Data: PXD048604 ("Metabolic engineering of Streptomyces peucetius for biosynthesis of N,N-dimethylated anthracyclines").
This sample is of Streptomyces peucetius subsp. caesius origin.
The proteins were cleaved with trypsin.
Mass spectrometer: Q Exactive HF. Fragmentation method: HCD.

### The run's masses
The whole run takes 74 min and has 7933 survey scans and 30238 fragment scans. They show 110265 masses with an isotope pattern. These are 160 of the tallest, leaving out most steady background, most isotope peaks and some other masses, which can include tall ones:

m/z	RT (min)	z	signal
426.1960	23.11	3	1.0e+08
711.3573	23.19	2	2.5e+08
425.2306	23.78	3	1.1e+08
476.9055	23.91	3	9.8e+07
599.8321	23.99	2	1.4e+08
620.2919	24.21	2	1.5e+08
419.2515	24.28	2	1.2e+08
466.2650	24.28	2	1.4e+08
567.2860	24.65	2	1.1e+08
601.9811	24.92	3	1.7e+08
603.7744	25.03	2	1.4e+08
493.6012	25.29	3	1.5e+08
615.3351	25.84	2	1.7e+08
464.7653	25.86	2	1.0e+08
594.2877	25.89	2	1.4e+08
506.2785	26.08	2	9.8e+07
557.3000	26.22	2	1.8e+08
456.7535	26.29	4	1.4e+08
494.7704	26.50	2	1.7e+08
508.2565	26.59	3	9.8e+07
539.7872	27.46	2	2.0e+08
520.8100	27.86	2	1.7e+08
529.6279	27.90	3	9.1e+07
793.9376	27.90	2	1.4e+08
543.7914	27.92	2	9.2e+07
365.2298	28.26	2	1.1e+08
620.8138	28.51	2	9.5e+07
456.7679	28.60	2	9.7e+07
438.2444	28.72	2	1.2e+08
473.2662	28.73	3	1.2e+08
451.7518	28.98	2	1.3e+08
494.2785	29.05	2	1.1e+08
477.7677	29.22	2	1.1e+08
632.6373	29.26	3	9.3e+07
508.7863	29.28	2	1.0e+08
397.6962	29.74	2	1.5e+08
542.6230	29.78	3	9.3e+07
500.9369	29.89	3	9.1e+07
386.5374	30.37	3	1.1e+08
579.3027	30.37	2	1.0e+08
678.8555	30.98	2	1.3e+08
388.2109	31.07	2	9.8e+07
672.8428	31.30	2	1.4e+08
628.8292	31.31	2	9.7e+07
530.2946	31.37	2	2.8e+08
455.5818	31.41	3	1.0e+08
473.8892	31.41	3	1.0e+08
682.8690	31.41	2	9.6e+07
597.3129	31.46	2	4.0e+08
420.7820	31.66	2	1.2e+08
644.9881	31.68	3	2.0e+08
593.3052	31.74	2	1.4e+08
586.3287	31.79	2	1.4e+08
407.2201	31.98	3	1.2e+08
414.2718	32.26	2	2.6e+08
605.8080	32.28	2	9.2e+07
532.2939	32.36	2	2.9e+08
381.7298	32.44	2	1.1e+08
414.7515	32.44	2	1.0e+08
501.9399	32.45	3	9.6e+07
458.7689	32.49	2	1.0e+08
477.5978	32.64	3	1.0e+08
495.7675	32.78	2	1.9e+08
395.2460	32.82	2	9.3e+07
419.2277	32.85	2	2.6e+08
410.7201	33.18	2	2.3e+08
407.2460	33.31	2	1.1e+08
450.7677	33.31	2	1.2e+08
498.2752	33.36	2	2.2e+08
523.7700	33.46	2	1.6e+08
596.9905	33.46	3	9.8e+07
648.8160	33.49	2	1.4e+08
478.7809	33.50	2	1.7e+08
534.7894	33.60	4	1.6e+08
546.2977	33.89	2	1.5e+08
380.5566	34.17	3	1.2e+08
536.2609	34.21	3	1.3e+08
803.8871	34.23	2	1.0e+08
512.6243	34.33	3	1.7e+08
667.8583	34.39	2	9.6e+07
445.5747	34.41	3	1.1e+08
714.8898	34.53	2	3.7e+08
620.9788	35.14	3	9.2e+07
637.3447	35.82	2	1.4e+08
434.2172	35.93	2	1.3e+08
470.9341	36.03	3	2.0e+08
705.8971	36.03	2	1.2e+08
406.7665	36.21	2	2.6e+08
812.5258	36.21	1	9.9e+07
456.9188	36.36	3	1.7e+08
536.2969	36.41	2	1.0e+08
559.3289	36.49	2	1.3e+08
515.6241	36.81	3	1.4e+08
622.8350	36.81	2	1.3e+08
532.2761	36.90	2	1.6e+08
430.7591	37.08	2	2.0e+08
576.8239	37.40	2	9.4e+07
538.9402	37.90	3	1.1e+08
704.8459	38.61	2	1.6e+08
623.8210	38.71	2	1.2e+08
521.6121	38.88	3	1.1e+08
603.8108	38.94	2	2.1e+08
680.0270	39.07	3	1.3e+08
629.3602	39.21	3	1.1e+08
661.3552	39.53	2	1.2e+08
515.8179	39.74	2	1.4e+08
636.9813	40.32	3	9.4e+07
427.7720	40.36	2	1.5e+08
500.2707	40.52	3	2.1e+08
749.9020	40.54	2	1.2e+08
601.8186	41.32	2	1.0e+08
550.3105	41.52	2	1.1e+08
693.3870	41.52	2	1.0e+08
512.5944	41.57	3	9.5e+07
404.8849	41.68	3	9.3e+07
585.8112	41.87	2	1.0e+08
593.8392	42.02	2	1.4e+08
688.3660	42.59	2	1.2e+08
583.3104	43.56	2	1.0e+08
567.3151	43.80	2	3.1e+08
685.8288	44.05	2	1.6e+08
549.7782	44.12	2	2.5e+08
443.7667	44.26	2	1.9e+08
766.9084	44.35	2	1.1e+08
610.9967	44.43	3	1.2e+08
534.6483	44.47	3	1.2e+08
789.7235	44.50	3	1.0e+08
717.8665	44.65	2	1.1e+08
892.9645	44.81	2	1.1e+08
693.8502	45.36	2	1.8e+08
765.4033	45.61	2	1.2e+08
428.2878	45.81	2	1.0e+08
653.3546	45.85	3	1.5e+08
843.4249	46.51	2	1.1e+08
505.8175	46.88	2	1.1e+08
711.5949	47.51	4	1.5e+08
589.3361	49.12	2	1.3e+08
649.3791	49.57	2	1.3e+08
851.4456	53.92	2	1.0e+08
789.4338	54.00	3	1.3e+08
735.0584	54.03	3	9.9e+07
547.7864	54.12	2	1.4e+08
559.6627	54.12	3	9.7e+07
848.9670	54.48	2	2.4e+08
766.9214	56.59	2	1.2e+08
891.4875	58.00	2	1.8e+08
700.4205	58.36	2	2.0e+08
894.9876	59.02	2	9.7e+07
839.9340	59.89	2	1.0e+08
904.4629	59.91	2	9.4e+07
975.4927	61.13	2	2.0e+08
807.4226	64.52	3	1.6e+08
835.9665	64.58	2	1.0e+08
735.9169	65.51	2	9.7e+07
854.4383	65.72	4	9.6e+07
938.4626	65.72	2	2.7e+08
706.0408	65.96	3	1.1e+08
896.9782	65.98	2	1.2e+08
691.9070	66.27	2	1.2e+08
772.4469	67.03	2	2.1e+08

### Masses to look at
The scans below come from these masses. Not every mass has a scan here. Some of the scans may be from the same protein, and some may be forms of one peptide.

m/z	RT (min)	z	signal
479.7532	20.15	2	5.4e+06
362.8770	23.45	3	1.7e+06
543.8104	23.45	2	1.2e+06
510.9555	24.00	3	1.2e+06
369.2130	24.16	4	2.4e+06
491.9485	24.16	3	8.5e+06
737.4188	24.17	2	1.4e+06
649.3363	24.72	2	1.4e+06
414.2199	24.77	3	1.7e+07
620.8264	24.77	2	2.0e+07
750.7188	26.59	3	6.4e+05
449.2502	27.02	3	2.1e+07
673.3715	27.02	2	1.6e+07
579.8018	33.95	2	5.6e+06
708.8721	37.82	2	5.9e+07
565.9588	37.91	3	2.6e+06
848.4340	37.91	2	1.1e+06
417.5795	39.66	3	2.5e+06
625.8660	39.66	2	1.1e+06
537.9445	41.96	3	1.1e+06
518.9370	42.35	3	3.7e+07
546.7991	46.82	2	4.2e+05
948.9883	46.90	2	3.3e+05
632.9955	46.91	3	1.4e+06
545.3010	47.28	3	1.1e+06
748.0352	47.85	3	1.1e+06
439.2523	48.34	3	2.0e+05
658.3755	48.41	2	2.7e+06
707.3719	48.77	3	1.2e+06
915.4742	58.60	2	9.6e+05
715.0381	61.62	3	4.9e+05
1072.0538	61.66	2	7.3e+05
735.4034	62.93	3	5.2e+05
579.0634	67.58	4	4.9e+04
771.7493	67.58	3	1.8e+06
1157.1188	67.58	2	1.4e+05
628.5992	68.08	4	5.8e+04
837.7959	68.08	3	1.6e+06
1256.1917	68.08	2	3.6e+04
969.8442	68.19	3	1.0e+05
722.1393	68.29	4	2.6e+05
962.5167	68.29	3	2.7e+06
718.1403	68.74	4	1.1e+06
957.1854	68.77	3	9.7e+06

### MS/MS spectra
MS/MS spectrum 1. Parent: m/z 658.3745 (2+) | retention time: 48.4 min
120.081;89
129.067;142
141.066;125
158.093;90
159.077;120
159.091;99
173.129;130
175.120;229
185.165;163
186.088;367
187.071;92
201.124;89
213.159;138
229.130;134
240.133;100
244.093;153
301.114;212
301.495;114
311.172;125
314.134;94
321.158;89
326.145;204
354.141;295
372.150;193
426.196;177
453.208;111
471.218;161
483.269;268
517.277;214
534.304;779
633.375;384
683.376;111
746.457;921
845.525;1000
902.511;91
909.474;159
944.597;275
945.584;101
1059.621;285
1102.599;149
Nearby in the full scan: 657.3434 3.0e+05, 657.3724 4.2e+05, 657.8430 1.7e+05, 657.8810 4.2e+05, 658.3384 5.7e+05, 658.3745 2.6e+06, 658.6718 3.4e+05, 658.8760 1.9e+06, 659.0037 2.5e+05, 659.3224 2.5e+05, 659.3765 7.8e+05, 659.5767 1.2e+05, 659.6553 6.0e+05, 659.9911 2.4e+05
Annotation: b2 129.07, a3 158.09, internal AD-28 159.08, y1 175.12, internal VL-28 185.17, b3 186.09, internal AD 187.07, internal VL 213.16, internal GAD 244.09, internal GGAD 301.11, y2-17 321.16, b5-18 354.14, b5 372.15, b6-18 453.21, b6 471.22, y4-17 517.28, y4 534.30, y5 633.38, b8 683.38, y6 746.46, y7 845.53, y8 944.60, y9 1059.62
Proposed sequence: AGGADVVLVPVYR [confident, 99%]

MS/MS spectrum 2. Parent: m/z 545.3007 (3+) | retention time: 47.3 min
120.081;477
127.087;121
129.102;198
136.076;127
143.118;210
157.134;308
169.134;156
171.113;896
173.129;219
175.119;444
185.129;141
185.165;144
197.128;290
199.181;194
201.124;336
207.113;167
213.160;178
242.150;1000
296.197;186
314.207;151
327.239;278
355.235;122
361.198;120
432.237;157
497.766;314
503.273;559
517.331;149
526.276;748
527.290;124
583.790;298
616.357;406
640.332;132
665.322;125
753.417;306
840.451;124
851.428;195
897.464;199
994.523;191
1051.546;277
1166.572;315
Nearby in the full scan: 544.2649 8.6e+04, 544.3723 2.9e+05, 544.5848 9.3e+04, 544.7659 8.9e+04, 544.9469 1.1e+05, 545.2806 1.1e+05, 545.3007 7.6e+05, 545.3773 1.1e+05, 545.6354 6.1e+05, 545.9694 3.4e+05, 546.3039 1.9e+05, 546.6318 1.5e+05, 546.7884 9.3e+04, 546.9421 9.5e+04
Annotation: a2 143.12, internal AI-28 157.13, b2 171.11, y1 175.12, internal AI 185.13, b3 242.15, a4 327.24, b4 355.24, y2 361.20, y3 432.24, y9^2+ 497.77, y4 503.27, y10^2+ 526.28, y11^2+ 583.79, y5 616.36, y12^2+ 640.33, y6 753.42, y7 840.45, y8 897.46, y9 994.52, y10 1051.55, y11 1166.57
Proposed sequence: LGAIIDGPGSHIAAWR [confident, 99%]

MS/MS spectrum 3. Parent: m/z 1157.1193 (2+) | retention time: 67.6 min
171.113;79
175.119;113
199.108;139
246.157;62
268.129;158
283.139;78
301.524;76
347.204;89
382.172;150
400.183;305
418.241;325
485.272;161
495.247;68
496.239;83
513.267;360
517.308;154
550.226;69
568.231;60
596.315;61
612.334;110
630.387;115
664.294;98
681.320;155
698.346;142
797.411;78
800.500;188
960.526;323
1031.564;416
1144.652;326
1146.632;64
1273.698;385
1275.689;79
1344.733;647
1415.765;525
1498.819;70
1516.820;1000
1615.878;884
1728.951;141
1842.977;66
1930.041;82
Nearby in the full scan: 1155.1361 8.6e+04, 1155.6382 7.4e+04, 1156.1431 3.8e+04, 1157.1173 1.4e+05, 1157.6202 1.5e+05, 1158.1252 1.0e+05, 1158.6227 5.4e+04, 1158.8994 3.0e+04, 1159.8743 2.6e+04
Annotation: internal GL 171.11, y1 175.12, internal PT 199.11, y2 246.16, b3 283.14, y3 347.20, internal PTSN 400.18, y4 418.24, internal PTSNI 513.27, y5 517.31, b6-17 568.23, internal PTSNIV 612.33, y6 630.39, b7-17 681.32, b7 698.35, b8 797.41, y8 800.50, y9 960.53, y10 1031.56, y11 1144.65, y12 1273.70, y13 1344.73, y14 1415.77, y15-18 1498.82, y15 1516.82, y16 1615.88, y17 1728.95, y19 1930.04
Proposed sequence: NAPTSNIVTAAELAC[Carbamidomethyl]GLLVATAR [confident, 99%]

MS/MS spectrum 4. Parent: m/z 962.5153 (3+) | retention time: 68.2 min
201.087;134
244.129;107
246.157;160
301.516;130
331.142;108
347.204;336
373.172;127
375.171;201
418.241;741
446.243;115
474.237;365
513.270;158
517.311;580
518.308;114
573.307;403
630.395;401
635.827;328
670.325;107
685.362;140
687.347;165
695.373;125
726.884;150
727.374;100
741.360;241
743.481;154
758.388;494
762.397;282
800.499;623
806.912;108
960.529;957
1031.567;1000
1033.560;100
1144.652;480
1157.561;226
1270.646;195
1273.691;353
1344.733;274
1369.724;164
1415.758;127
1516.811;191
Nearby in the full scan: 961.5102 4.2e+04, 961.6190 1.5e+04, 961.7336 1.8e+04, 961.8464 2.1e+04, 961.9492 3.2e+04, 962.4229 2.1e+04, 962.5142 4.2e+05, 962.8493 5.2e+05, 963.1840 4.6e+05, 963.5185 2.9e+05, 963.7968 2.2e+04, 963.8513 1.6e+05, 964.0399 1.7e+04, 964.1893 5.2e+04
Against scan 3, the neutral mass is about 572.30 Da heavier. The peaks in common include that scan's y8, y9, y10, y11, y12, y13, y14 and y15. Shifted by that mass: scan 3's b7 to 1270.65 (b13 here), b8 to 1369.72 (b14 here).
Annotation: internal AE 201.09, internal TAA 244.13, y2 246.16, internal C[Carbamidomethyl]GL 331.14, y3 347.20, internal TAAE 373.17, b4 375.17, y4 418.24, a5 446.24, b5 474.24, internal PTSNI 513.27, y5 517.31, b6 573.31, y6 630.40, b7-17 670.33, b7 687.35, b8-17 741.36, y7 743.48, b8 758.39, y8 800.50, y9 960.53, y10 1031.57, y11 1144.65, b12 1157.56, b13 1270.65, y12 1273.69, y13 1344.73, b14 1369.72, y14 1415.76, y15 1516.81
Proposed sequence: AGVM[Oxidation]VVNAPTSNIVTAAELAC[Carbamidomethyl]GLLVATAR [confident, 99%]

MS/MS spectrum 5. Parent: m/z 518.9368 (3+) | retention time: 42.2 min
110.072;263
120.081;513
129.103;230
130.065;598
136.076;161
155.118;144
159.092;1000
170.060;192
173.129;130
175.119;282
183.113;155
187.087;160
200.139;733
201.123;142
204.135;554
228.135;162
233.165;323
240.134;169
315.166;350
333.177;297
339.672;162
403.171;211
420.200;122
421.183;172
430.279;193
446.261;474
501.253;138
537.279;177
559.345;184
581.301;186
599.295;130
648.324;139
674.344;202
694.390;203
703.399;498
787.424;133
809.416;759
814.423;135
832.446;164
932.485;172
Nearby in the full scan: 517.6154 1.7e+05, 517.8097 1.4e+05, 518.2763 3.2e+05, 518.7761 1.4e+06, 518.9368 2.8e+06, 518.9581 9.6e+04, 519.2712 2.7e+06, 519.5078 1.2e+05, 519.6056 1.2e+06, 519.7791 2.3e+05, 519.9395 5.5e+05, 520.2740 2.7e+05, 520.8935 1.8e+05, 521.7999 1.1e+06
Annotation: imm(H) 110.07, y1-18 129.10, imm(W) 159.09, internal TV-28 173.13, internal TV-18 183.11, internal TV 201.12, y2 204.14, y3-18 315.17, y3 333.18, b4-18 420.20, b4-17 421.18, y4 446.26, y9-17^2+ 501.25, b5 537.28, y5 559.35, y7 703.40, y8-18 814.42, y8 832.45
Proposed sequence: QAHTVWEGSLLEGK [confident, 99%]

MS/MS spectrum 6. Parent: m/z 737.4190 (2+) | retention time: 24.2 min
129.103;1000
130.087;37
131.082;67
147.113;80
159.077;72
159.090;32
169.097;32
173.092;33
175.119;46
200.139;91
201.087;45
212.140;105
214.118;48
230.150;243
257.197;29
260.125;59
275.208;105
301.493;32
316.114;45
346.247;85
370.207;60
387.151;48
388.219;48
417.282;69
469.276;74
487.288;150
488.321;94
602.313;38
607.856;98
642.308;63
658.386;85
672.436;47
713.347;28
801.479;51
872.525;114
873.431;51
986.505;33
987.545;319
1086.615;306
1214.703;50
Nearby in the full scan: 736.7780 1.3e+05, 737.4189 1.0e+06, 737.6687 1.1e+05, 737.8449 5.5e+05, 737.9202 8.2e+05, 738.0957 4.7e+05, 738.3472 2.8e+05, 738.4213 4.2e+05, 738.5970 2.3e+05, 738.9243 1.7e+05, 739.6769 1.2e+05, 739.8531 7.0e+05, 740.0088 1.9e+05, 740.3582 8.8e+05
Annotation: y1-18 129.10, y1-17 130.09, a2 131.08, y1 147.11, b2 159.08, internal AT 173.09, internal AK 200.14, internal AE 201.09, internal TK-18 212.14, internal AAA 214.12, internal TK 230.15, y2-18 257.20, b3 260.13, y2 275.21, internal DAE 316.11, y3 346.25, b4-18 370.21, internal DAEA 387.15, b4 388.22, y4 417.28, b5-18 469.28, b5 487.29, y5 488.32, b6 602.31, y12^2+ 607.86, y13^2+ 658.39, y7 672.44, y8 801.48, y9 872.53, b9 873.43, b10 986.51, y10 987.55, y11 1086.62, y12 1214.70
Proposed sequence: SATKVDAEAIAAAKK [confident, 99%]

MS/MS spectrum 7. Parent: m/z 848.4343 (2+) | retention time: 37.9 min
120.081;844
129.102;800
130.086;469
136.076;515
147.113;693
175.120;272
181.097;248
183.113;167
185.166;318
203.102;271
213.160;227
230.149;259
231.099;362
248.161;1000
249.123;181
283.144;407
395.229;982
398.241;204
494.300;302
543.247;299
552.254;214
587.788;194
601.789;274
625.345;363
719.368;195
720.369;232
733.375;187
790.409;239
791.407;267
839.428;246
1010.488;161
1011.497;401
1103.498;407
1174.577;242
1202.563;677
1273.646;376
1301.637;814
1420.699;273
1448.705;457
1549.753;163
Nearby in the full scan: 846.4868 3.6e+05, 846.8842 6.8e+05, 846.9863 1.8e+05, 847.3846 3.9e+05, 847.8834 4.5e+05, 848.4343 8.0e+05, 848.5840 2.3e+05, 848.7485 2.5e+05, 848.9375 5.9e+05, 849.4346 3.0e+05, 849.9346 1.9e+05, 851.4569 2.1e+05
Annotation: imm(F) 120.08, y1-18 129.10, y1-17 130.09, y1 147.11, a2 203.10, y2-18 230.15, b2 231.10, y2 248.16, internal FT 249.12, y3 395.23, y4 494.30, b10-18^2+ 543.25, b10^2+ 552.25, b11^2+ 601.79, y11^2+ 625.35, precursor-18^2+ 839.43, b10 1103.50, a11 1174.58, b11 1202.56, a12 1273.65, b12 1301.64, b13 1448.71, b14 1549.75
Proposed sequence: TETDGDRISQVVFTK [confident, 99%]

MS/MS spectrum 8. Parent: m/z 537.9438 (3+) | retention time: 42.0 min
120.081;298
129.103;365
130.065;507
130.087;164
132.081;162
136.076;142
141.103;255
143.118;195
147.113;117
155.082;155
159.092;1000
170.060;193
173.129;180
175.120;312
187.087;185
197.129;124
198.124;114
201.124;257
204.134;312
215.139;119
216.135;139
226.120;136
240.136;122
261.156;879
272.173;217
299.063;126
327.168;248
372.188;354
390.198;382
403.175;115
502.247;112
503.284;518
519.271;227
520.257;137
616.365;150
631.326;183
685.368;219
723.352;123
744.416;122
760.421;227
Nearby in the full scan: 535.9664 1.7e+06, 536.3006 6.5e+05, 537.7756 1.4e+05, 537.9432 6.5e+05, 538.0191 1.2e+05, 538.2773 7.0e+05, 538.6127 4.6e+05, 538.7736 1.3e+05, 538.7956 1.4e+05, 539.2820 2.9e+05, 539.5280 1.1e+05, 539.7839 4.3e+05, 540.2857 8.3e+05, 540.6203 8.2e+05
Against scan 5, the neutral mass is about 57.02 Da heavier. The peaks in common include that scan's y2. Shifted by that mass: scan 5's y3 to 390.20, y4 to 503.28, y5 to 616.37, y7 to 760.42.
Annotation: y1-18 129.10, y1-17 130.09, y1 147.11, imm(W) 159.09, y3-17^2+ 187.09, y2 204.13, y3-18 372.19, y3 390.20, y4 503.28, b5-18 519.27, b5-17 520.26, y5 616.37, b6 723.35, y7 760.42
Proposed sequence: QAHTVWEGSLLE[Carbamidomethyl]GK [leaning, 70%]

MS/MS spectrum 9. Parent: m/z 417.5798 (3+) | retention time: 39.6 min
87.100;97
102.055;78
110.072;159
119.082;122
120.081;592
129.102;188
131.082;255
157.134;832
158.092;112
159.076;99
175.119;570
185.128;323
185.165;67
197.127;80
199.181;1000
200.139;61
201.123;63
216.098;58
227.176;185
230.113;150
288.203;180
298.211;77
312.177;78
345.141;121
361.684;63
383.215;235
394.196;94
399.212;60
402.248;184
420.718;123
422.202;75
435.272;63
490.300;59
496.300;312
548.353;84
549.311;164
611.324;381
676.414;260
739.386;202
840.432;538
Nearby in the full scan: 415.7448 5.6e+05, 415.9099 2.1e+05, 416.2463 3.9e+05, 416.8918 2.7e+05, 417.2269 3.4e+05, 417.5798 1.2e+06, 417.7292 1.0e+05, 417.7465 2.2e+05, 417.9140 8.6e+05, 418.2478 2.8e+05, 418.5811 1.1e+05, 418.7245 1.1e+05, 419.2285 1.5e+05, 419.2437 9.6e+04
Annotation: imm(H) 110.07, internal IA-28 157.13, y1-17 158.09, y1 175.12, internal IA 185.13, a2 199.18, b2 227.18, internal TQ 230.11, b3 298.21, y2 312.18, internal TQD 345.14, y6-17^2+ 361.68, y3 383.22, y7^2+ 420.72, y4 496.30, y5 611.32, y6 739.39, y7 840.43
Proposed sequence: LIAITQDLAHR [confident, 99%]

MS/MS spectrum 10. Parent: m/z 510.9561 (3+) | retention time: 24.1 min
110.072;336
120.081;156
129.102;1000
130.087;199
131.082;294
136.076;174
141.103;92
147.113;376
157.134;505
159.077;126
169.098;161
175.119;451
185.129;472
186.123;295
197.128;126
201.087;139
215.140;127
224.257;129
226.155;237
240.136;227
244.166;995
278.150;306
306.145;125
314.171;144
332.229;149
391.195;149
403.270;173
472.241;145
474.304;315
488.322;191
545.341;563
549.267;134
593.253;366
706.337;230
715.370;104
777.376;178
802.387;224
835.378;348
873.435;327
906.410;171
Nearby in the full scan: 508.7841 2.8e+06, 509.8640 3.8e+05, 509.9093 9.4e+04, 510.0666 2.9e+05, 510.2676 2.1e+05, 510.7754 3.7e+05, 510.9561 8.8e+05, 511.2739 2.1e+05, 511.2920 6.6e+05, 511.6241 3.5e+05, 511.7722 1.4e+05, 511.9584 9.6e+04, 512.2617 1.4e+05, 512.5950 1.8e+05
Compared with scan 6, the neutral mass is about 57.02 Da heavier. Shared peaks include that scan's b2, b9 and y1. Shifted by that mass: scan 6's y2 to 332.23, y3 to 403.27, y4 to 474.30, y5 to 545.34.
Annotation: y1-18 129.10, y1-17 130.09, a2 131.08, y1 147.11, b2 159.08, internal EAI 314.17, y2 332.23, y3 403.27, y4 474.30, y5 545.34, b9 873.44
Proposed sequence: SATKVDAEAIAAAK[Carbamidomethyl]K [fairly confident, 90%]

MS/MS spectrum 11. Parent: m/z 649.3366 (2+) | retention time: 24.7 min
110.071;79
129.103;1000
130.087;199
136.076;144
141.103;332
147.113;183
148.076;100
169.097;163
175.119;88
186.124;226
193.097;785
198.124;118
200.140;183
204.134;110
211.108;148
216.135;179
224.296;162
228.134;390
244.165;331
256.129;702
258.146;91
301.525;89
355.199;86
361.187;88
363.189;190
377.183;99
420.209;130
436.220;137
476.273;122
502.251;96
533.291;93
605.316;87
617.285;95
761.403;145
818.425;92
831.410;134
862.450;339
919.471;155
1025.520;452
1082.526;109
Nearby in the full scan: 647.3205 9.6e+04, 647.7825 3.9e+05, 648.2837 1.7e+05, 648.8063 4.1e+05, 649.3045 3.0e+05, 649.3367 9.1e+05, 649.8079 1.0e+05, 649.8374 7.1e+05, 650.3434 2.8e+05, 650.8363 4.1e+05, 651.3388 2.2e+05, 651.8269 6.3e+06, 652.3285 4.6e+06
Annotation: y1-18 129.10, y1-17 130.09, imm(Y) 136.08, y1 147.11, b2-17 256.13, y2-18 258.15, y3 363.19, b3 436.22, y4 476.27, y5 605.32, y7 761.40, y8 862.45, y9 1025.52
Proposed sequence: [Carbamidomethyl]-SKYTGVELSEK [doubtful, 35%] or SK[Carbamidomethyl]YTGVELSEK [doubtful, 10%]
The doubt is over which residue is modified.

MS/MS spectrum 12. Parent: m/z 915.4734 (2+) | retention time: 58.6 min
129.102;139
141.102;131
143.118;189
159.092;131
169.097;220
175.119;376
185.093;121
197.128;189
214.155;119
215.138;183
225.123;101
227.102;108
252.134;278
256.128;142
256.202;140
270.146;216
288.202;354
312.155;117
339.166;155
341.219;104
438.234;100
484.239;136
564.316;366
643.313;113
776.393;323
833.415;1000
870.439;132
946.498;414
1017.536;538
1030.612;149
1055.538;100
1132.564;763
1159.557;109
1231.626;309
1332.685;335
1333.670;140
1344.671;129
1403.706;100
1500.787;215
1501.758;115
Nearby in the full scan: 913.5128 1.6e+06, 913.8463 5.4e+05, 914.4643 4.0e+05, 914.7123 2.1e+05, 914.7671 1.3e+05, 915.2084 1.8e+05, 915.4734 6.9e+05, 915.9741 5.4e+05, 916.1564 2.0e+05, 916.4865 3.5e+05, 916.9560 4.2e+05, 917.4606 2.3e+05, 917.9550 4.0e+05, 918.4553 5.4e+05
Annotation: internal PA-28 141.10, internal PA 169.10, y1 175.12, internal SP 185.09, a2 215.14, b2-18 225.12, internal PAT-18 252.13, internal SPA 256.13, internal PAT 270.15, y2 288.20, b3-18 312.16, internal PATVD 484.24, y4 564.32, y6 776.39, y7 833.42, y8 946.50, y9 1017.54, y10 1132.56, y11 1231.63, y12 1332.69, y13 1403.71, y14 1500.79
Proposed sequence: ELSPATVDALGPDFEIR [confident, 99%]

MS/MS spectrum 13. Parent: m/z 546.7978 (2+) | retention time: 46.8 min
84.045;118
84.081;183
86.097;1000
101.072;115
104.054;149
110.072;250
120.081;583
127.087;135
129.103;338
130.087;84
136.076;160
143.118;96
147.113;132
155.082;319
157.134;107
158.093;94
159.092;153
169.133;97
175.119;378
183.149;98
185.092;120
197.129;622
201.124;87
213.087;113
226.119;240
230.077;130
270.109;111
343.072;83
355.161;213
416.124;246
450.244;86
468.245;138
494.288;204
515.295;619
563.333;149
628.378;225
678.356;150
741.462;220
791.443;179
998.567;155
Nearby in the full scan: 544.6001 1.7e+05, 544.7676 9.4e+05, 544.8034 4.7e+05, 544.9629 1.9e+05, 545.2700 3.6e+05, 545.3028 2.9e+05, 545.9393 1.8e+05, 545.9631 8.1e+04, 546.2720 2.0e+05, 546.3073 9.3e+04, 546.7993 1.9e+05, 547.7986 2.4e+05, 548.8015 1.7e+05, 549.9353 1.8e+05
Annotation: imm(L/I) 86.10, imm(M) 104.05, imm(Y) 136.08, y1-17 158.09, y1 175.12, b3-18 226.12, y5-17 678.36
Proposed sequence: VSGGPMLYLR [tentative, 40%]

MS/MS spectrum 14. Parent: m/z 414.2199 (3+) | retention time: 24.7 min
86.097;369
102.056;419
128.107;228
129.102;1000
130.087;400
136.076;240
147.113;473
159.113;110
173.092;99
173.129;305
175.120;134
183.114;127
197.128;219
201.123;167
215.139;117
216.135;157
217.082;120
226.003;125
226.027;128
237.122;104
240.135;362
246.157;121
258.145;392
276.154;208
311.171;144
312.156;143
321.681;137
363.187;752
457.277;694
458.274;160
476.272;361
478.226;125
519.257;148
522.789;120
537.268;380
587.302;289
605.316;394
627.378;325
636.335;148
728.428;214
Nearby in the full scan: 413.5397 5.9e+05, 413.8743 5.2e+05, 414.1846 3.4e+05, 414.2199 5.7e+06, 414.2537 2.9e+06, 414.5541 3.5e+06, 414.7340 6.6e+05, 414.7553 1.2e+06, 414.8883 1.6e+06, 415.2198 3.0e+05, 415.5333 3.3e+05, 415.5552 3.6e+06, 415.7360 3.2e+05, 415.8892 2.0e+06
Annotation: imm(L/I) 86.10, imm(E) 102.06, y1-18 129.10, y1-17 130.09, imm(Y) 136.08, y1 147.11, y3-18^2+ 173.09, internal LS-28 173.13, internal LS-18 183.11, internal LS 201.12, b2 216.14, internal SE 217.08, y2-18 258.15, y2 276.15, y3 363.19, y4 476.27, b5-18 519.26, b5 537.27, y5-18 587.30, y5 605.32, b6 636.34
Proposed sequence: SKYTGVELSEK [confident, 99%]

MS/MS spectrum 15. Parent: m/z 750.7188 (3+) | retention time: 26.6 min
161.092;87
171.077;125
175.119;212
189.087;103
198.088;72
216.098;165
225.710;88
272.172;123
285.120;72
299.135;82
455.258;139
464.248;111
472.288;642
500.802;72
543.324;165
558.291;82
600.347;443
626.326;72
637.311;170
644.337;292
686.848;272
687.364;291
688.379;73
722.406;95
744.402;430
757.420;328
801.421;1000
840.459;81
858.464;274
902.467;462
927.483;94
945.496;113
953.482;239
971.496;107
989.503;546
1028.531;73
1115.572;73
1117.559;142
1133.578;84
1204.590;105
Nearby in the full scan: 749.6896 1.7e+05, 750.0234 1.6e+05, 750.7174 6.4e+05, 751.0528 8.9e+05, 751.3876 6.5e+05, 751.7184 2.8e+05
Annotation: internal TS-28 161.09, internal TS-18 171.08, y1 175.12, internal TS 189.09, internal SQ-18 198.09, internal SQ 216.10, y4-17 455.26, b10-18^2+ 464.25, y4 472.29, y5 543.32, b12-18^2+ 558.29, y6 600.35, b7-18 626.33, b7 644.34, y8 744.40, b8 757.42, y9 801.42, b9-18 840.46, b9 858.46, y10 902.47, b10-18 927.48, b10 945.50, y11-18 971.50, y11 989.50, b11-18 1028.53, b12-18 1115.57, y12 1117.56, b12 1133.58, y13 1204.59
Proposed sequence: KSQGGSVLTSTSQSTGGSGAPTVR [confident, 99%]

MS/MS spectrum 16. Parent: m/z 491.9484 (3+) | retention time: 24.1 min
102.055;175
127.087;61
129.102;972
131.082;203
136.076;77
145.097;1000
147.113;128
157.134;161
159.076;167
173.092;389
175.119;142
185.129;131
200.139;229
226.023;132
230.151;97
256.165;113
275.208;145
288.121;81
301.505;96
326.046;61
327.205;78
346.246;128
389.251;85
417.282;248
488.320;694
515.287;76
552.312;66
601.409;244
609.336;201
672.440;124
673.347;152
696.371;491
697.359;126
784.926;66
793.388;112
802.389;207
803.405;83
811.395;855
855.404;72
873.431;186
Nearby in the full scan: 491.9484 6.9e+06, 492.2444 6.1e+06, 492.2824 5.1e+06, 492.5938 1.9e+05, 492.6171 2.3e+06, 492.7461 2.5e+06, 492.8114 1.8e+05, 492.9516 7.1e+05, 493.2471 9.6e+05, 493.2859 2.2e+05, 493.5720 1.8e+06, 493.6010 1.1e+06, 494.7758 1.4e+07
Same neutral mass as scan 6, at another charge and at about the same time. Recurring here: scan 6's b2, b9, y1, y2, y3, y4, y5 and y7.
Annotation: imm(E) 102.06, y1-18 129.10, a2 131.08, y1 147.11, b2 159.08, internal AIA 256.17, y2 275.21, internal AIAA 327.21, y3 346.25, y4 417.28, y5 488.32, y6 601.41, y7 672.44, b7 673.35, b8 802.39, b9 873.43
Proposed sequence: SATKVDAEAIAAAKK [confident, 99%]
Probable second peptide in the scan: TADSGYLTR [z=2] - b2 173.09, y1 175.12, b3 288.12, y3 389.25, y4 552.31, y5 609.34, y6 696.37, y7 811.40

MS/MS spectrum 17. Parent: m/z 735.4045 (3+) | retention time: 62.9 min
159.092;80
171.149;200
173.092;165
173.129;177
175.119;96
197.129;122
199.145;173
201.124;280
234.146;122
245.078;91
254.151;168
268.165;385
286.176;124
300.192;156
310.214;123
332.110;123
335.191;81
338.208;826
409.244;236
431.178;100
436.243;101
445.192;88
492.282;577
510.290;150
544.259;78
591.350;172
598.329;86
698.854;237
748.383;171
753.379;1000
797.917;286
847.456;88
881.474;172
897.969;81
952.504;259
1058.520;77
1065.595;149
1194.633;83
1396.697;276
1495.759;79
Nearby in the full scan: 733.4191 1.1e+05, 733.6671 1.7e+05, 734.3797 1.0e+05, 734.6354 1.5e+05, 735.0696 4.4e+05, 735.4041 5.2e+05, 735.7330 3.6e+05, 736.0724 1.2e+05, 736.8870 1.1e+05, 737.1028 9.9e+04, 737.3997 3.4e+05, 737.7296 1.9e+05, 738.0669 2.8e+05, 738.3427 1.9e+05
Annotation: nothing assigned
Proposed sequence: no peptide assigned

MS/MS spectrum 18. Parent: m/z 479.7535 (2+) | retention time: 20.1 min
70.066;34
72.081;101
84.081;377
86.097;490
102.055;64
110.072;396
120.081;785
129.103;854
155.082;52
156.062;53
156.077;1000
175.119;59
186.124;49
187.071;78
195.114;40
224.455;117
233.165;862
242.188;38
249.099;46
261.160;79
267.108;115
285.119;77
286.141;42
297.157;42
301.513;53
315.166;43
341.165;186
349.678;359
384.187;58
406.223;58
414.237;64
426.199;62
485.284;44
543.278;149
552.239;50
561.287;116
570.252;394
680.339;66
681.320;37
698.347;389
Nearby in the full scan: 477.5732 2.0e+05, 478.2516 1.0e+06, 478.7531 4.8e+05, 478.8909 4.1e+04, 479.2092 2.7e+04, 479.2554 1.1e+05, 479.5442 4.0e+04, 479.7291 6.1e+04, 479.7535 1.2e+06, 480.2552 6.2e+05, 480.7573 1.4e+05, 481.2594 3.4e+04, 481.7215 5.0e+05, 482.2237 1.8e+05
Annotation: imm(V) 72.08, imm(K-17) 84.08, imm(L/I) 86.10, imm(E) 102.06, imm(H) 110.07, imm(F) 120.08, y1 156.08, internal KG 186.12, internal GE 187.07, a2 233.17, internal IK 242.19, b2 261.16, y2-18 267.11, y2 285.12, internal GEV 286.14, internal KGE-18 297.16, internal KGE 315.17, y6-17^2+ 341.17, y6^2+ 349.68, y3 384.19, y7^2+ 406.22, internal KGEV 414.24, y5-18 552.24, y5 570.25, y6-18 680.34, y6-17 681.32, y6 698.35
Proposed sequence: FIKGEVEH [confident, 99%]

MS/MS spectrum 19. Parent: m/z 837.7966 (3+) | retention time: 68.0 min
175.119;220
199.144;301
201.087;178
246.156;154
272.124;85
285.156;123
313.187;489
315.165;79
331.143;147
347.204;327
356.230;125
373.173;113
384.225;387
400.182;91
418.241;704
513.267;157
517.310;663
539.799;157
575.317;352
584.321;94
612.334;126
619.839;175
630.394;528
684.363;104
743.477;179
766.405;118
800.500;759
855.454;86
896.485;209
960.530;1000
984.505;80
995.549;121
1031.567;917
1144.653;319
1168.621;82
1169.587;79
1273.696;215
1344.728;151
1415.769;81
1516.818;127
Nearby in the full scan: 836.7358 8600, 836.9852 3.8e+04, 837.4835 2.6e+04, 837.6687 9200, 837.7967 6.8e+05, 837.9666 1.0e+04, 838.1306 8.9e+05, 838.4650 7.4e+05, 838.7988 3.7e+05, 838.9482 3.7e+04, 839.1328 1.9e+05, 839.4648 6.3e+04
Against scan 3, this peptide measures about 198.14 Da heavier. Shared peaks include that scan's y8, y9, y10, y11, y12, y13, y14 and y15. Shifted by that mass: scan 3's b7 to 896.49 (b9 here), b8 to 995.55 (b10 here).
Annotation: y1 175.12, b2 199.14, internal AE 201.09, y2 246.16, internal AAE 272.12, internal VNA 285.16, b3 313.19, internal SNI 315.17, internal C[Carbamidomethyl]GL 331.14, y3 347.20, a4 356.23, internal TAAE 373.17, b4 384.23, internal PTSN 400.18, y4 418.24, internal PTSNI 513.27, y5 517.31, internal PTSNIV 612.33, y6 630.39, y7 743.48, y8 800.50, b9 896.49, y9 960.53, b10 995.55, y10 1031.57, y11 1144.65, y12 1273.70, y13 1344.73, y14 1415.77, y15 1516.82
Proposed sequence: VVNAPTSNIVTAAELAC[Carbamidomethyl]GLLVATAR [confident, 99%]

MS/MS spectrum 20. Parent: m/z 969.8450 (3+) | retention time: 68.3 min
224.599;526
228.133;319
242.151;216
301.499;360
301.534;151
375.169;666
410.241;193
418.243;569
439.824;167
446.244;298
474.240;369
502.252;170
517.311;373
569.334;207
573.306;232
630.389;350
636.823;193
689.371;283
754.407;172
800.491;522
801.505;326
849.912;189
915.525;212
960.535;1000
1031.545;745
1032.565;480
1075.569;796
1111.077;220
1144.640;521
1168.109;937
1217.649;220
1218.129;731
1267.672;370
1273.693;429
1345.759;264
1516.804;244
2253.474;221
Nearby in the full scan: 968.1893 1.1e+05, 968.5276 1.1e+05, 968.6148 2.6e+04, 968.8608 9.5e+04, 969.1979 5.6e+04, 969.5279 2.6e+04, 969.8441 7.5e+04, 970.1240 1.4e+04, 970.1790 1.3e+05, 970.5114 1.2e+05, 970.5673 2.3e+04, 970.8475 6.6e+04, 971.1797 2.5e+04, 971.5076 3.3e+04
Annotation: nothing assigned
Proposed sequence: unassigned

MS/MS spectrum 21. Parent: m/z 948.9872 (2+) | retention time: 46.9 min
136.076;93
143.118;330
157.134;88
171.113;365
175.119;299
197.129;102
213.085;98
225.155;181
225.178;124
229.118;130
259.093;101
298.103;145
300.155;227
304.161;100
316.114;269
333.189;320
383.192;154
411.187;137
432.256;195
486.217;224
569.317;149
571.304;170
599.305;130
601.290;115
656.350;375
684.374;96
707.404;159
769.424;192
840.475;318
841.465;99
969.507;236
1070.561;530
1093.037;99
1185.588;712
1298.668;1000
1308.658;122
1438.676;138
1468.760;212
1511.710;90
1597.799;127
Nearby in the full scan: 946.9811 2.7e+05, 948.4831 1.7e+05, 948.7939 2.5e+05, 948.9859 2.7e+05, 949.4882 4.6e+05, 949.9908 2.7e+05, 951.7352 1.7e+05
Annotation: a2 143.12, b2 171.11, y1 175.12, internal VE 229.12, internal EE 259.09, internal EEG-18 298.10, b3 300.16, internal EEG 316.11, y3 333.19, b4-18 411.19, y4 432.26, b5 486.22, y5 569.32, a6 571.30, b6 599.31, y6 656.35, y7 769.42, y8 840.48, y9 969.51, y10 1070.56, y11 1185.59, y12 1298.67, y14 1468.76, y15 1597.80
Proposed sequence: AVEEGILDTEALSHVGTR [confident, 99%]

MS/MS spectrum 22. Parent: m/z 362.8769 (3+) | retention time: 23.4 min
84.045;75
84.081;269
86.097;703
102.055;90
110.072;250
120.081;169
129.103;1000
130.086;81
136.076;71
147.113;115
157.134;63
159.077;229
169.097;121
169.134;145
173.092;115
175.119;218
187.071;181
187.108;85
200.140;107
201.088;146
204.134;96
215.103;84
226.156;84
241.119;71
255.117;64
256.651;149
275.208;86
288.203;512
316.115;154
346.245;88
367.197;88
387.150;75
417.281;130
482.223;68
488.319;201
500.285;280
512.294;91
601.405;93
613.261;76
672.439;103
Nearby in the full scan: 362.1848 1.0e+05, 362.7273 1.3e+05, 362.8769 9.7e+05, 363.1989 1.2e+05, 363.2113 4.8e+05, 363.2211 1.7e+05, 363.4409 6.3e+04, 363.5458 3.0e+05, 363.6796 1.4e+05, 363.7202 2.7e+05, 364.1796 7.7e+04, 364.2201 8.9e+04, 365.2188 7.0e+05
Relative to scan 16, this peptide measures about 387.21 Da lighter. Recurring here: scan 16's y1, y2, y3, y4, y5, y6 and y7.
Annotation: imm(E-18) 84.05, imm(K-17) 84.08, imm(L/I) 86.10, imm(E) 102.06, y1-18 129.10, y1-17 130.09, y1 147.11, a2 187.11, b2 215.10, y2 275.21, internal DAE 316.12, y3 346.25, internal DAEA 387.15, y4 417.28, y5 488.32, y6 601.41, y7 672.44
Proposed sequence: VDAEAIAAAKK [confident, 99%]

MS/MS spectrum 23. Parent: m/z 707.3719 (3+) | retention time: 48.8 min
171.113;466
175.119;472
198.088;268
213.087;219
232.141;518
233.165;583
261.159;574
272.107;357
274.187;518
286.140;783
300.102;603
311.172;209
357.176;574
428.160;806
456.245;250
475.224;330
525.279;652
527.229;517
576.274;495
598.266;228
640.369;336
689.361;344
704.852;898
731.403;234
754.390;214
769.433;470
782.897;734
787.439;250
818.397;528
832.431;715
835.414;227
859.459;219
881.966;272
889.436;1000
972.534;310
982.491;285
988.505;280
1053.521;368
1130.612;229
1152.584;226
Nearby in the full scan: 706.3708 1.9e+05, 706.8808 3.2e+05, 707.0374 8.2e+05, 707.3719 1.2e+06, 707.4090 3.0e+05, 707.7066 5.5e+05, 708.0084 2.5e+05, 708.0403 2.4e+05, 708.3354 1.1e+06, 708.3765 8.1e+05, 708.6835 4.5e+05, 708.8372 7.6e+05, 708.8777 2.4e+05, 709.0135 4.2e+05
Annotation: y1 175.12, b3 286.14, b4 357.18, b5 456.25, y10^2+ 525.28, y13^2+ 704.85, y14^2+ 754.39, y15^2+ 782.90, y16^2+ 832.43, y17^2+ 881.97
Proposed sequence: ADVAVVGVPFDSGVSYRPGAR picked at isotope +1 [fairly confident, 90%]

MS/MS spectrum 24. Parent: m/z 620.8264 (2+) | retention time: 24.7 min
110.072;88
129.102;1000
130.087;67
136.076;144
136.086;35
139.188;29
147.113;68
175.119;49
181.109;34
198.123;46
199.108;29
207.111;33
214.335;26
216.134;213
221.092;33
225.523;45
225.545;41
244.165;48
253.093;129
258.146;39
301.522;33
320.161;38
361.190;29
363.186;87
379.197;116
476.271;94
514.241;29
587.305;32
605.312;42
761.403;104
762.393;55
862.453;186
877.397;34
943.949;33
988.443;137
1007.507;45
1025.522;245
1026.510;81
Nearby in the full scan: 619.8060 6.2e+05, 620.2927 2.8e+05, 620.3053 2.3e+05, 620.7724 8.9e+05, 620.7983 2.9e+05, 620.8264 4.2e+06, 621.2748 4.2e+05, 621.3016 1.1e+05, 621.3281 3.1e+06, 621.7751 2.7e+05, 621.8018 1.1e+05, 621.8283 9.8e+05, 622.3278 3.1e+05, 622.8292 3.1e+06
The same neutral mass as scan 14, at another charge and at about the same time. Recurring here: scan 14's b2, y1, y3, y4 and y5.
Annotation: y1-18 129.10, y1-17 130.09, imm(Y) 136.08, y1 147.11, b2-18 198.12, b2-17 199.11, b2 216.13, y2-18 258.15, b3-18 361.19, y3 363.19, b3 379.20, y4 476.27, y5-18 587.31, y5 605.31, y7 761.40, y8 862.45, y9-18 1007.51, y9 1025.52
Proposed sequence: SKYTGVELSEK [confident, 99%]

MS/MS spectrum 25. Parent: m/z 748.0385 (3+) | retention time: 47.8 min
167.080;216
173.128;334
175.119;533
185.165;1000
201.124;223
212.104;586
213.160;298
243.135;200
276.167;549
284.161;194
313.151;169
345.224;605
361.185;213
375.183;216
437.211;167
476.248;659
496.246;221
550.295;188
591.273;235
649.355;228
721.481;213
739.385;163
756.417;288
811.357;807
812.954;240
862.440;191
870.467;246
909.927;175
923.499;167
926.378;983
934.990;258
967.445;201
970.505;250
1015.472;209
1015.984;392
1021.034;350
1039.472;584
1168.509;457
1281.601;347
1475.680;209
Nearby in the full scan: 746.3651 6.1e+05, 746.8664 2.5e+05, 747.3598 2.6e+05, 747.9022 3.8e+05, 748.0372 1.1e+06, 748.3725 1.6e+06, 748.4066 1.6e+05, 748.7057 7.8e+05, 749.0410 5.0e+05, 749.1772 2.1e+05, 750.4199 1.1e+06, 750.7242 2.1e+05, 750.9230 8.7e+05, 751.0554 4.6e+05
Annotation: y1 175.12, a2 185.17, internal PN 212.10, b2 213.16, internal EL 243.14, y2 276.17, internal PNT 313.15, internal ELGH 437.21, y4 476.25, y5 591.27, y7 811.36, y16^2+ 909.93, y8 926.38, y18^2+ 1015.47, y9 1039.47, y10 1168.51, y11 1281.60, y13 1475.68
Proposed sequence: LVPNTELGHLELN[Deamidated]GYDAETR [confident, 99%]

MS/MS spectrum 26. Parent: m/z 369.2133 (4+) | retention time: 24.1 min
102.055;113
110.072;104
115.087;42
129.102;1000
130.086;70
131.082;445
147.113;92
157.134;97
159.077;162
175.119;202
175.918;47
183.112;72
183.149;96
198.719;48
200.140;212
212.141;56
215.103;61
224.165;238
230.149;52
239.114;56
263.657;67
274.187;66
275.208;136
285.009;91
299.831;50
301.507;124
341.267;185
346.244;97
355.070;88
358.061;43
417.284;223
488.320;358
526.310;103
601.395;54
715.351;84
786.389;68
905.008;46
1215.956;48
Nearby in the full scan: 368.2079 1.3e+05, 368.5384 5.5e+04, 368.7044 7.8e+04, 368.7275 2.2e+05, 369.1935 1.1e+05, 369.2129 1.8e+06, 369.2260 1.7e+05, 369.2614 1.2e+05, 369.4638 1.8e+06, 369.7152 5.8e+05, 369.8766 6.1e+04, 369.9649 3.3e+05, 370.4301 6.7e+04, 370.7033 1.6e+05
Same neutral mass as scan 6, at another charge and at about the same time. The peaks in common include scan 6's b2, y1, y2, y3, y4 and y5.
Annotation: imm(E) 102.06, y1-18 129.10, y1-17 130.09, a2 131.08, y1 147.11, b2 159.08, y2 275.21, y3 346.24, y4 417.28, y5 488.32, y6 601.40
Proposed sequence: SATKVDAEAIAAAKK [confident, 99%]

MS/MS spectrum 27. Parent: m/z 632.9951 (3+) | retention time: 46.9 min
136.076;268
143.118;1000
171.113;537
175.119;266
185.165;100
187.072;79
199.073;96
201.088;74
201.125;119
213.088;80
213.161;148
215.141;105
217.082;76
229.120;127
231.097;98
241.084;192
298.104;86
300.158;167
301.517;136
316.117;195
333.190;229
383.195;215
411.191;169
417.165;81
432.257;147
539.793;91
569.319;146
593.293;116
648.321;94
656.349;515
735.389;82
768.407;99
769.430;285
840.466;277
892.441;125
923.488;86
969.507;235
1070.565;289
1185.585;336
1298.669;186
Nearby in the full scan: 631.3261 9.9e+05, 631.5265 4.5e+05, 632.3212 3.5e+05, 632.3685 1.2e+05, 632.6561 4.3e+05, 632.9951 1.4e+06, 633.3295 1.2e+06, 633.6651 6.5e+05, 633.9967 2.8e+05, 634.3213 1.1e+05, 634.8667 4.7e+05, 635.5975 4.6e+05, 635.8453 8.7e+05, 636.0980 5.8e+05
The same neutral mass as scan 21, at another charge and at about the same time. The peaks in common include that scan's y5, y6, y7, y8, y9, y10, y11 and y12.
Annotation: a2 143.12, b2 171.11, y1 175.12, internal EG 187.07, internal DT-18 199.07, internal EA 201.09, internal LS 201.13, internal TE-18 213.09, internal DT 217.08, internal VE 229.12, internal TE 231.10, internal EEG-18 298.10, b3 300.16, internal EEG 316.12, y3 333.19, b4-18 411.19, internal DTEA 417.17, y4 432.26, y5 569.32, y11^2+ 593.29, y6 656.35, y7 769.43, y8 840.47, y9 969.51, y10 1070.57, y11 1185.59, y12 1298.67
Proposed sequence: AVEEGILDTEALSHVGTR [confident, 99%]

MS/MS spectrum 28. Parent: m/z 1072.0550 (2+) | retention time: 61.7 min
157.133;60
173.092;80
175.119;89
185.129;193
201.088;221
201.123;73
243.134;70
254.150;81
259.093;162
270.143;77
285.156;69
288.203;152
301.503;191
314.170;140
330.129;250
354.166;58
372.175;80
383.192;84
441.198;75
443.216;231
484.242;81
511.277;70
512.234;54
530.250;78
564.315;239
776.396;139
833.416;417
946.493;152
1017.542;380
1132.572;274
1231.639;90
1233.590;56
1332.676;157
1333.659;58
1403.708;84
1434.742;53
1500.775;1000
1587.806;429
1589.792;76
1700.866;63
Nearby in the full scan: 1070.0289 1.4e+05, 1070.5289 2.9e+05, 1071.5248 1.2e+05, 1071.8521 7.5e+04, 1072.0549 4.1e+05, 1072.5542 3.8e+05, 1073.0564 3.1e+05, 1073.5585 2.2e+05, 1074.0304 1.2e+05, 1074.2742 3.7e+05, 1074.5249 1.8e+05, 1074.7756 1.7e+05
Relative to scan 12, the neutral mass is about 313.16 Da heavier. Recurring here: that scan's y7, y8, y9, y10, y11, y12, y13 and y14.
Annotation: a2 157.13, internal AT 173.09, y1 175.12, b2 185.13, internal AE 201.09, internal LS 201.12, internal EL 243.13, internal EE 259.09, y2 288.20, b3 314.17, internal AEE 330.13, internal EEL-18 354.17, internal EEL 372.18, internal LGPD 383.19, b4 443.22, internal PATVD 484.24, y4 564.32, y6 776.40, y7 833.42, y8 946.49, y9 1017.54, y10 1132.57, y11 1231.64, y12 1332.68, y13 1403.71, y14 1500.78, y15 1587.81, y16 1700.87
Proposed sequence: IAEELSPATVDALGPDFEIR [confident, 99%]

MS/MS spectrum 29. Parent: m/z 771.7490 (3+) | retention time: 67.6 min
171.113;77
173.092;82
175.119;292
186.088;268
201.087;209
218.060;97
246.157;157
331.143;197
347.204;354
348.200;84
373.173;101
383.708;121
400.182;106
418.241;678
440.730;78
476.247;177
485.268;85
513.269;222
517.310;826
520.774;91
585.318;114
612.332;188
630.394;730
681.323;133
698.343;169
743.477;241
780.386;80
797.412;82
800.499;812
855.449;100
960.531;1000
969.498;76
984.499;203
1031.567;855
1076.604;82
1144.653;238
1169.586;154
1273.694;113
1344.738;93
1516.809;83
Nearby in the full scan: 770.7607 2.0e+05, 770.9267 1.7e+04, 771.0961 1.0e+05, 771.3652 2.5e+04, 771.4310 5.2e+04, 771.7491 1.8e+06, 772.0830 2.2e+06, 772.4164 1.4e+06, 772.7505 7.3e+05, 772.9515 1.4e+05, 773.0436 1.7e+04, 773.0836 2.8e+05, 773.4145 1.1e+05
The same neutral mass as scan 3, at another charge and at about the same time. The peaks in common include scan 3's y6, y8, y9, y10, y11, y12, y13 and y15.
Annotation: internal GL 171.11, internal TA 173.09, y1 175.12, b2 186.09, internal AE 201.09, internal C[Carbamidomethyl]G 218.06, y2 246.16, internal C[Carbamidomethyl]GL 331.14, y3 347.20, internal TAAE 373.17, internal PTSN 400.18, y4 418.24, internal PTSNI 513.27, y5 517.31, internal PTSNIV 612.33, y6 630.39, b7-17 681.32, b7 698.34, y7 743.48, b8-17 780.39, b8 797.41, y8 800.50, y9 960.53, b10 969.50, y10 1031.57, y11 1144.65, b12 1169.59, y12 1273.69, y13 1344.74, y15 1516.81
Proposed sequence: NAPTSNIVTAAELAC[Carbamidomethyl]GLLVATAR [confident, 99%]

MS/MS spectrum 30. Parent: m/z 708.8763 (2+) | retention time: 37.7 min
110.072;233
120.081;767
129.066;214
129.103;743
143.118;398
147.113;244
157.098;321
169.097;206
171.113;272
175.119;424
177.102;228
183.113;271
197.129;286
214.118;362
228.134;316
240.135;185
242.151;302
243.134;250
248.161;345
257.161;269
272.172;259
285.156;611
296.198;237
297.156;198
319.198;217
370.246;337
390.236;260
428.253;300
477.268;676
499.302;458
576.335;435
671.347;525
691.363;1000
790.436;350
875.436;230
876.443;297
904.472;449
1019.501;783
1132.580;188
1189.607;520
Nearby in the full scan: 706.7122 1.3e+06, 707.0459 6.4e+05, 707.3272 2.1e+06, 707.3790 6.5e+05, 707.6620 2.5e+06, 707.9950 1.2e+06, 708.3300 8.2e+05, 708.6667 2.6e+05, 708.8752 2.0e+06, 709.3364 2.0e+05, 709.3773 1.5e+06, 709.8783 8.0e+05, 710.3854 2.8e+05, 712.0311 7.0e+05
Annotation: b2 129.07, y1-18 129.10, internal GL-28 143.12, y1 147.11, internal GV 157.10, internal GL 171.11, internal NV 214.12, b3 228.13, y2 248.16, a4 257.16, b4 285.16, y3 319.20, y4 390.24, y5 477.27, y6 576.34, y7 691.36, y8 790.44, y9 904.47, y10 1019.50, y11 1132.58, y12 1189.61
Proposed sequence: AGVGLDNVDVSAATK [fairly confident, 90%]

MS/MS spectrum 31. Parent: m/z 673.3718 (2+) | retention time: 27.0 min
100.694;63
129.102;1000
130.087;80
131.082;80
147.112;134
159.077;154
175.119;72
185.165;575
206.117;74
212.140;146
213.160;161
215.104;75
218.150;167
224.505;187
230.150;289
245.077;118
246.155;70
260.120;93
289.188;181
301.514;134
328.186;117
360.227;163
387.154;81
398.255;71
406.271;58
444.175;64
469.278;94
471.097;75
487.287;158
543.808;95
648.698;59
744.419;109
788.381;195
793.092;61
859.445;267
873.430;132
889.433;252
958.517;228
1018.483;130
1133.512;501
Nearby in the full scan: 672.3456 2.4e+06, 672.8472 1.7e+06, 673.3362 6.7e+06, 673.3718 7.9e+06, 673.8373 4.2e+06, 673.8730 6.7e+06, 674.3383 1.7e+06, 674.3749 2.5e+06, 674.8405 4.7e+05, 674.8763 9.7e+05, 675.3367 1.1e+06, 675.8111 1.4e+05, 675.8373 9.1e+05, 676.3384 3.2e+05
Against scan 16, the neutral mass is about 128.09 Da lighter. The peaks in common include scan 16's b2, b9 and y1. Moved by the same mass: scan 16's y3 to 218.15 (y2 here), y4 to 289.19 (y3 here), y5 to 360.23 (y4 here).
Annotation: y1-18 129.10, y1-17 130.09, a2 131.08, y1 147.11, b2 159.08, y2 218.15, b3 260.12, y3 289.19, y7-18^2+ 328.19, y4 360.23, internal DAEA 387.15, b5-18 469.28, b5 487.29, y11^2+ 543.81, y8 744.42, y9 859.45, b9 873.43, y10 958.52
Proposed sequence: SATKVDAEAIAAAK [confident, 99%]

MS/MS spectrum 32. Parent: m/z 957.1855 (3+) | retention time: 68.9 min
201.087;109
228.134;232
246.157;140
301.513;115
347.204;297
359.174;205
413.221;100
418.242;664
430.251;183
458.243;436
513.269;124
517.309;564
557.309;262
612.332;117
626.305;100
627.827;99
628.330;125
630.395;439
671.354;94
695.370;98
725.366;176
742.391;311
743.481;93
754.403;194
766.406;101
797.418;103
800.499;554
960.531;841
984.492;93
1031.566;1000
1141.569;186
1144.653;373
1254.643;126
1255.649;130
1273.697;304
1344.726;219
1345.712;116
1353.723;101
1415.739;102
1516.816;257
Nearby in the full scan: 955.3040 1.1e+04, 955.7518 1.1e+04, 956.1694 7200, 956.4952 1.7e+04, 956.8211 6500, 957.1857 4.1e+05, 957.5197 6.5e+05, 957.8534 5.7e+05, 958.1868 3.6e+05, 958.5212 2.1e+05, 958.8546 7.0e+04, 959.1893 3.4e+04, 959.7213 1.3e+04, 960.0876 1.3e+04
Compared with scan 4, this peptide measures about 15.99 Da lighter. Shared peaks include scan 4's y7, y8, y9, y10, y11, y12, y13 and y15. Moved by the same mass: that scan's b4 to 359.17, b5 to 458.24, b6 to 557.31, b7 to 671.35, b8 to 742.39.
Annotation: internal AE 201.09, b3 228.13, y2 246.16, y3 347.20, b4 359.17, y4 418.24, a5 430.25, b5 458.24, internal PTSNI 513.27, y5 517.31, b6 557.31, internal PTSNIV 612.33, y6 630.40, b7 671.35, b8-17 725.37, b8 742.39, y7 743.48, y8 800.50, y9 960.53, y10 1031.57, b12 1141.57, y11 1144.65, b13 1254.64, b13 isotope 1255.65, y12 1273.70, y13 1344.73, b14 1353.72, y15 1516.82
Proposed sequence: AGVMVVNAPTSNIVTAAELAC[Carbamidomethyl]GLLVATAR [confident, 99%]

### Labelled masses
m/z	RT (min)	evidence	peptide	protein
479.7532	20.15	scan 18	FIKGEVEH	-
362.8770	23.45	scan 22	VDAEAIAAAKK	serA
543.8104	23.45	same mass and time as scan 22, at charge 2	VDAEAIAAAKK	serA
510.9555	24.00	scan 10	SATKVDAEAIAAAK[Carbamidomethyl]K	serA
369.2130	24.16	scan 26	SATKVDAEAIAAAKK	serA
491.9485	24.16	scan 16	SATKVDAEAIAAAKK	serA
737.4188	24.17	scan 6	SATKVDAEAIAAAKK	serA
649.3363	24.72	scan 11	[Carbamidomethyl]-SKYTGVELSEK (only a guess)	serA, if the peptide is right
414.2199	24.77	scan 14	SKYTGVELSEK	serA
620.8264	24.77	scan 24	SKYTGVELSEK	serA
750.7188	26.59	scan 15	KSQGGSVLTSTSQSTGGSGAPTVR	-
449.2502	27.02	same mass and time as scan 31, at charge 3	SATKVDAEAIAAAK	serA
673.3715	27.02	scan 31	SATKVDAEAIAAAK	serA
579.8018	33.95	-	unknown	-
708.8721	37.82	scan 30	AGVGLDNVDVSAATK	serA
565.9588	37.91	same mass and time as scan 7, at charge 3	TETDGDRISQVVFTK	-
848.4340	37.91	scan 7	TETDGDRISQVVFTK	-
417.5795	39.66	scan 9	LIAITQDLAHR	-
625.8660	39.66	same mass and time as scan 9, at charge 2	LIAITQDLAHR	-
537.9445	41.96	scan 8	QAHTVWEGSLLE[Carbamidomethyl]GK (uncertain)	-
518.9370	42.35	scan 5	QAHTVWEGSLLEGK	-
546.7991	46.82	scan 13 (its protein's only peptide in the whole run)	VSGGPMLYLR (only a guess)	Alanine:cation symporter family protein (A0ABY6I5S7), if the peptide is right (rests on one peptide)
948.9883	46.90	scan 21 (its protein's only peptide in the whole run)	AVEEGILDTEALSHVGTR	speB (rests on one peptide)
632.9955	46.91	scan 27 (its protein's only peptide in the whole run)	AVEEGILDTEALSHVGTR	speB (rests on one peptide)
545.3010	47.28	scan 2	LGAIIDGPGSHIAAWR	-
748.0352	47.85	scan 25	LVPNTELGHLELN[Deamidated]GYDAETR	-
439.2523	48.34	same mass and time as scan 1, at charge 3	AGGADVVLVPVYR	-
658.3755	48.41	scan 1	AGGADVVLVPVYR	-
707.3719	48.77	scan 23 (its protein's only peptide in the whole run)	ADVAVVGVPFDSGVSYRPGAR picked at isotope +1	speB (rests on one peptide)
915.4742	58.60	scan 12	ELSPATVDALGPDFEIR	serA
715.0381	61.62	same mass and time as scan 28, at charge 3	IAEELSPATVDALGPDFEIR	serA
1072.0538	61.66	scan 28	IAEELSPATVDALGPDFEIR	serA
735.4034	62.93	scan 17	unknown	-
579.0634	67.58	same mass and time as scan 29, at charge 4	NAPTSNIVTAAELAC[Carbamidomethyl]GLLVATAR	serA
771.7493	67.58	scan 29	NAPTSNIVTAAELAC[Carbamidomethyl]GLLVATAR	serA
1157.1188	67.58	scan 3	NAPTSNIVTAAELAC[Carbamidomethyl]GLLVATAR	serA
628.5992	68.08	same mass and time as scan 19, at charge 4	VVNAPTSNIVTAAELAC[Carbamidomethyl]GLLVATAR	serA
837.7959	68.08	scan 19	VVNAPTSNIVTAAELAC[Carbamidomethyl]GLLVATAR	serA
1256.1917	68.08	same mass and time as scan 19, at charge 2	VVNAPTSNIVTAAELAC[Carbamidomethyl]GLLVATAR	serA
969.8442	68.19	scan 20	unknown	-
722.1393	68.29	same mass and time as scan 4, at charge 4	AGVM[Oxidation]VVNAPTSNIVTAAELAC[Carbamidomethyl]GLLVATAR	serA
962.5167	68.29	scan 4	AGVM[Oxidation]VVNAPTSNIVTAAELAC[Carbamidomethyl]GLLVATAR	serA
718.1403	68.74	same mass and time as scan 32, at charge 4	AGVMVVNAPTSNIVTAAELAC[Carbamidomethyl]GLLVATAR	serA
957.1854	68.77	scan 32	AGVMVVNAPTSNIVTAAELAC[Carbamidomethyl]GLLVATAR	serA

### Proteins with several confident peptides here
- Scans 3, 4, 6, 10, 12, 14, 16, 19, 22, 24, 26, 28, 29, 30, 31 and 32: 10 peptides of D-3-phosphoglycerate dehydrogenase (serA, A0ABY6IC59). These scans cover residues 9-28, 52-66, 73-116 and 133-143 of its 530 residues. Scan 11 may belong here too.
- Scans 21, 23 and 27: 2 peptides of Agmatinase (speB, A0ABY6I5F6). These scans cover residues 37-57 and 174-191 of its 323 residues.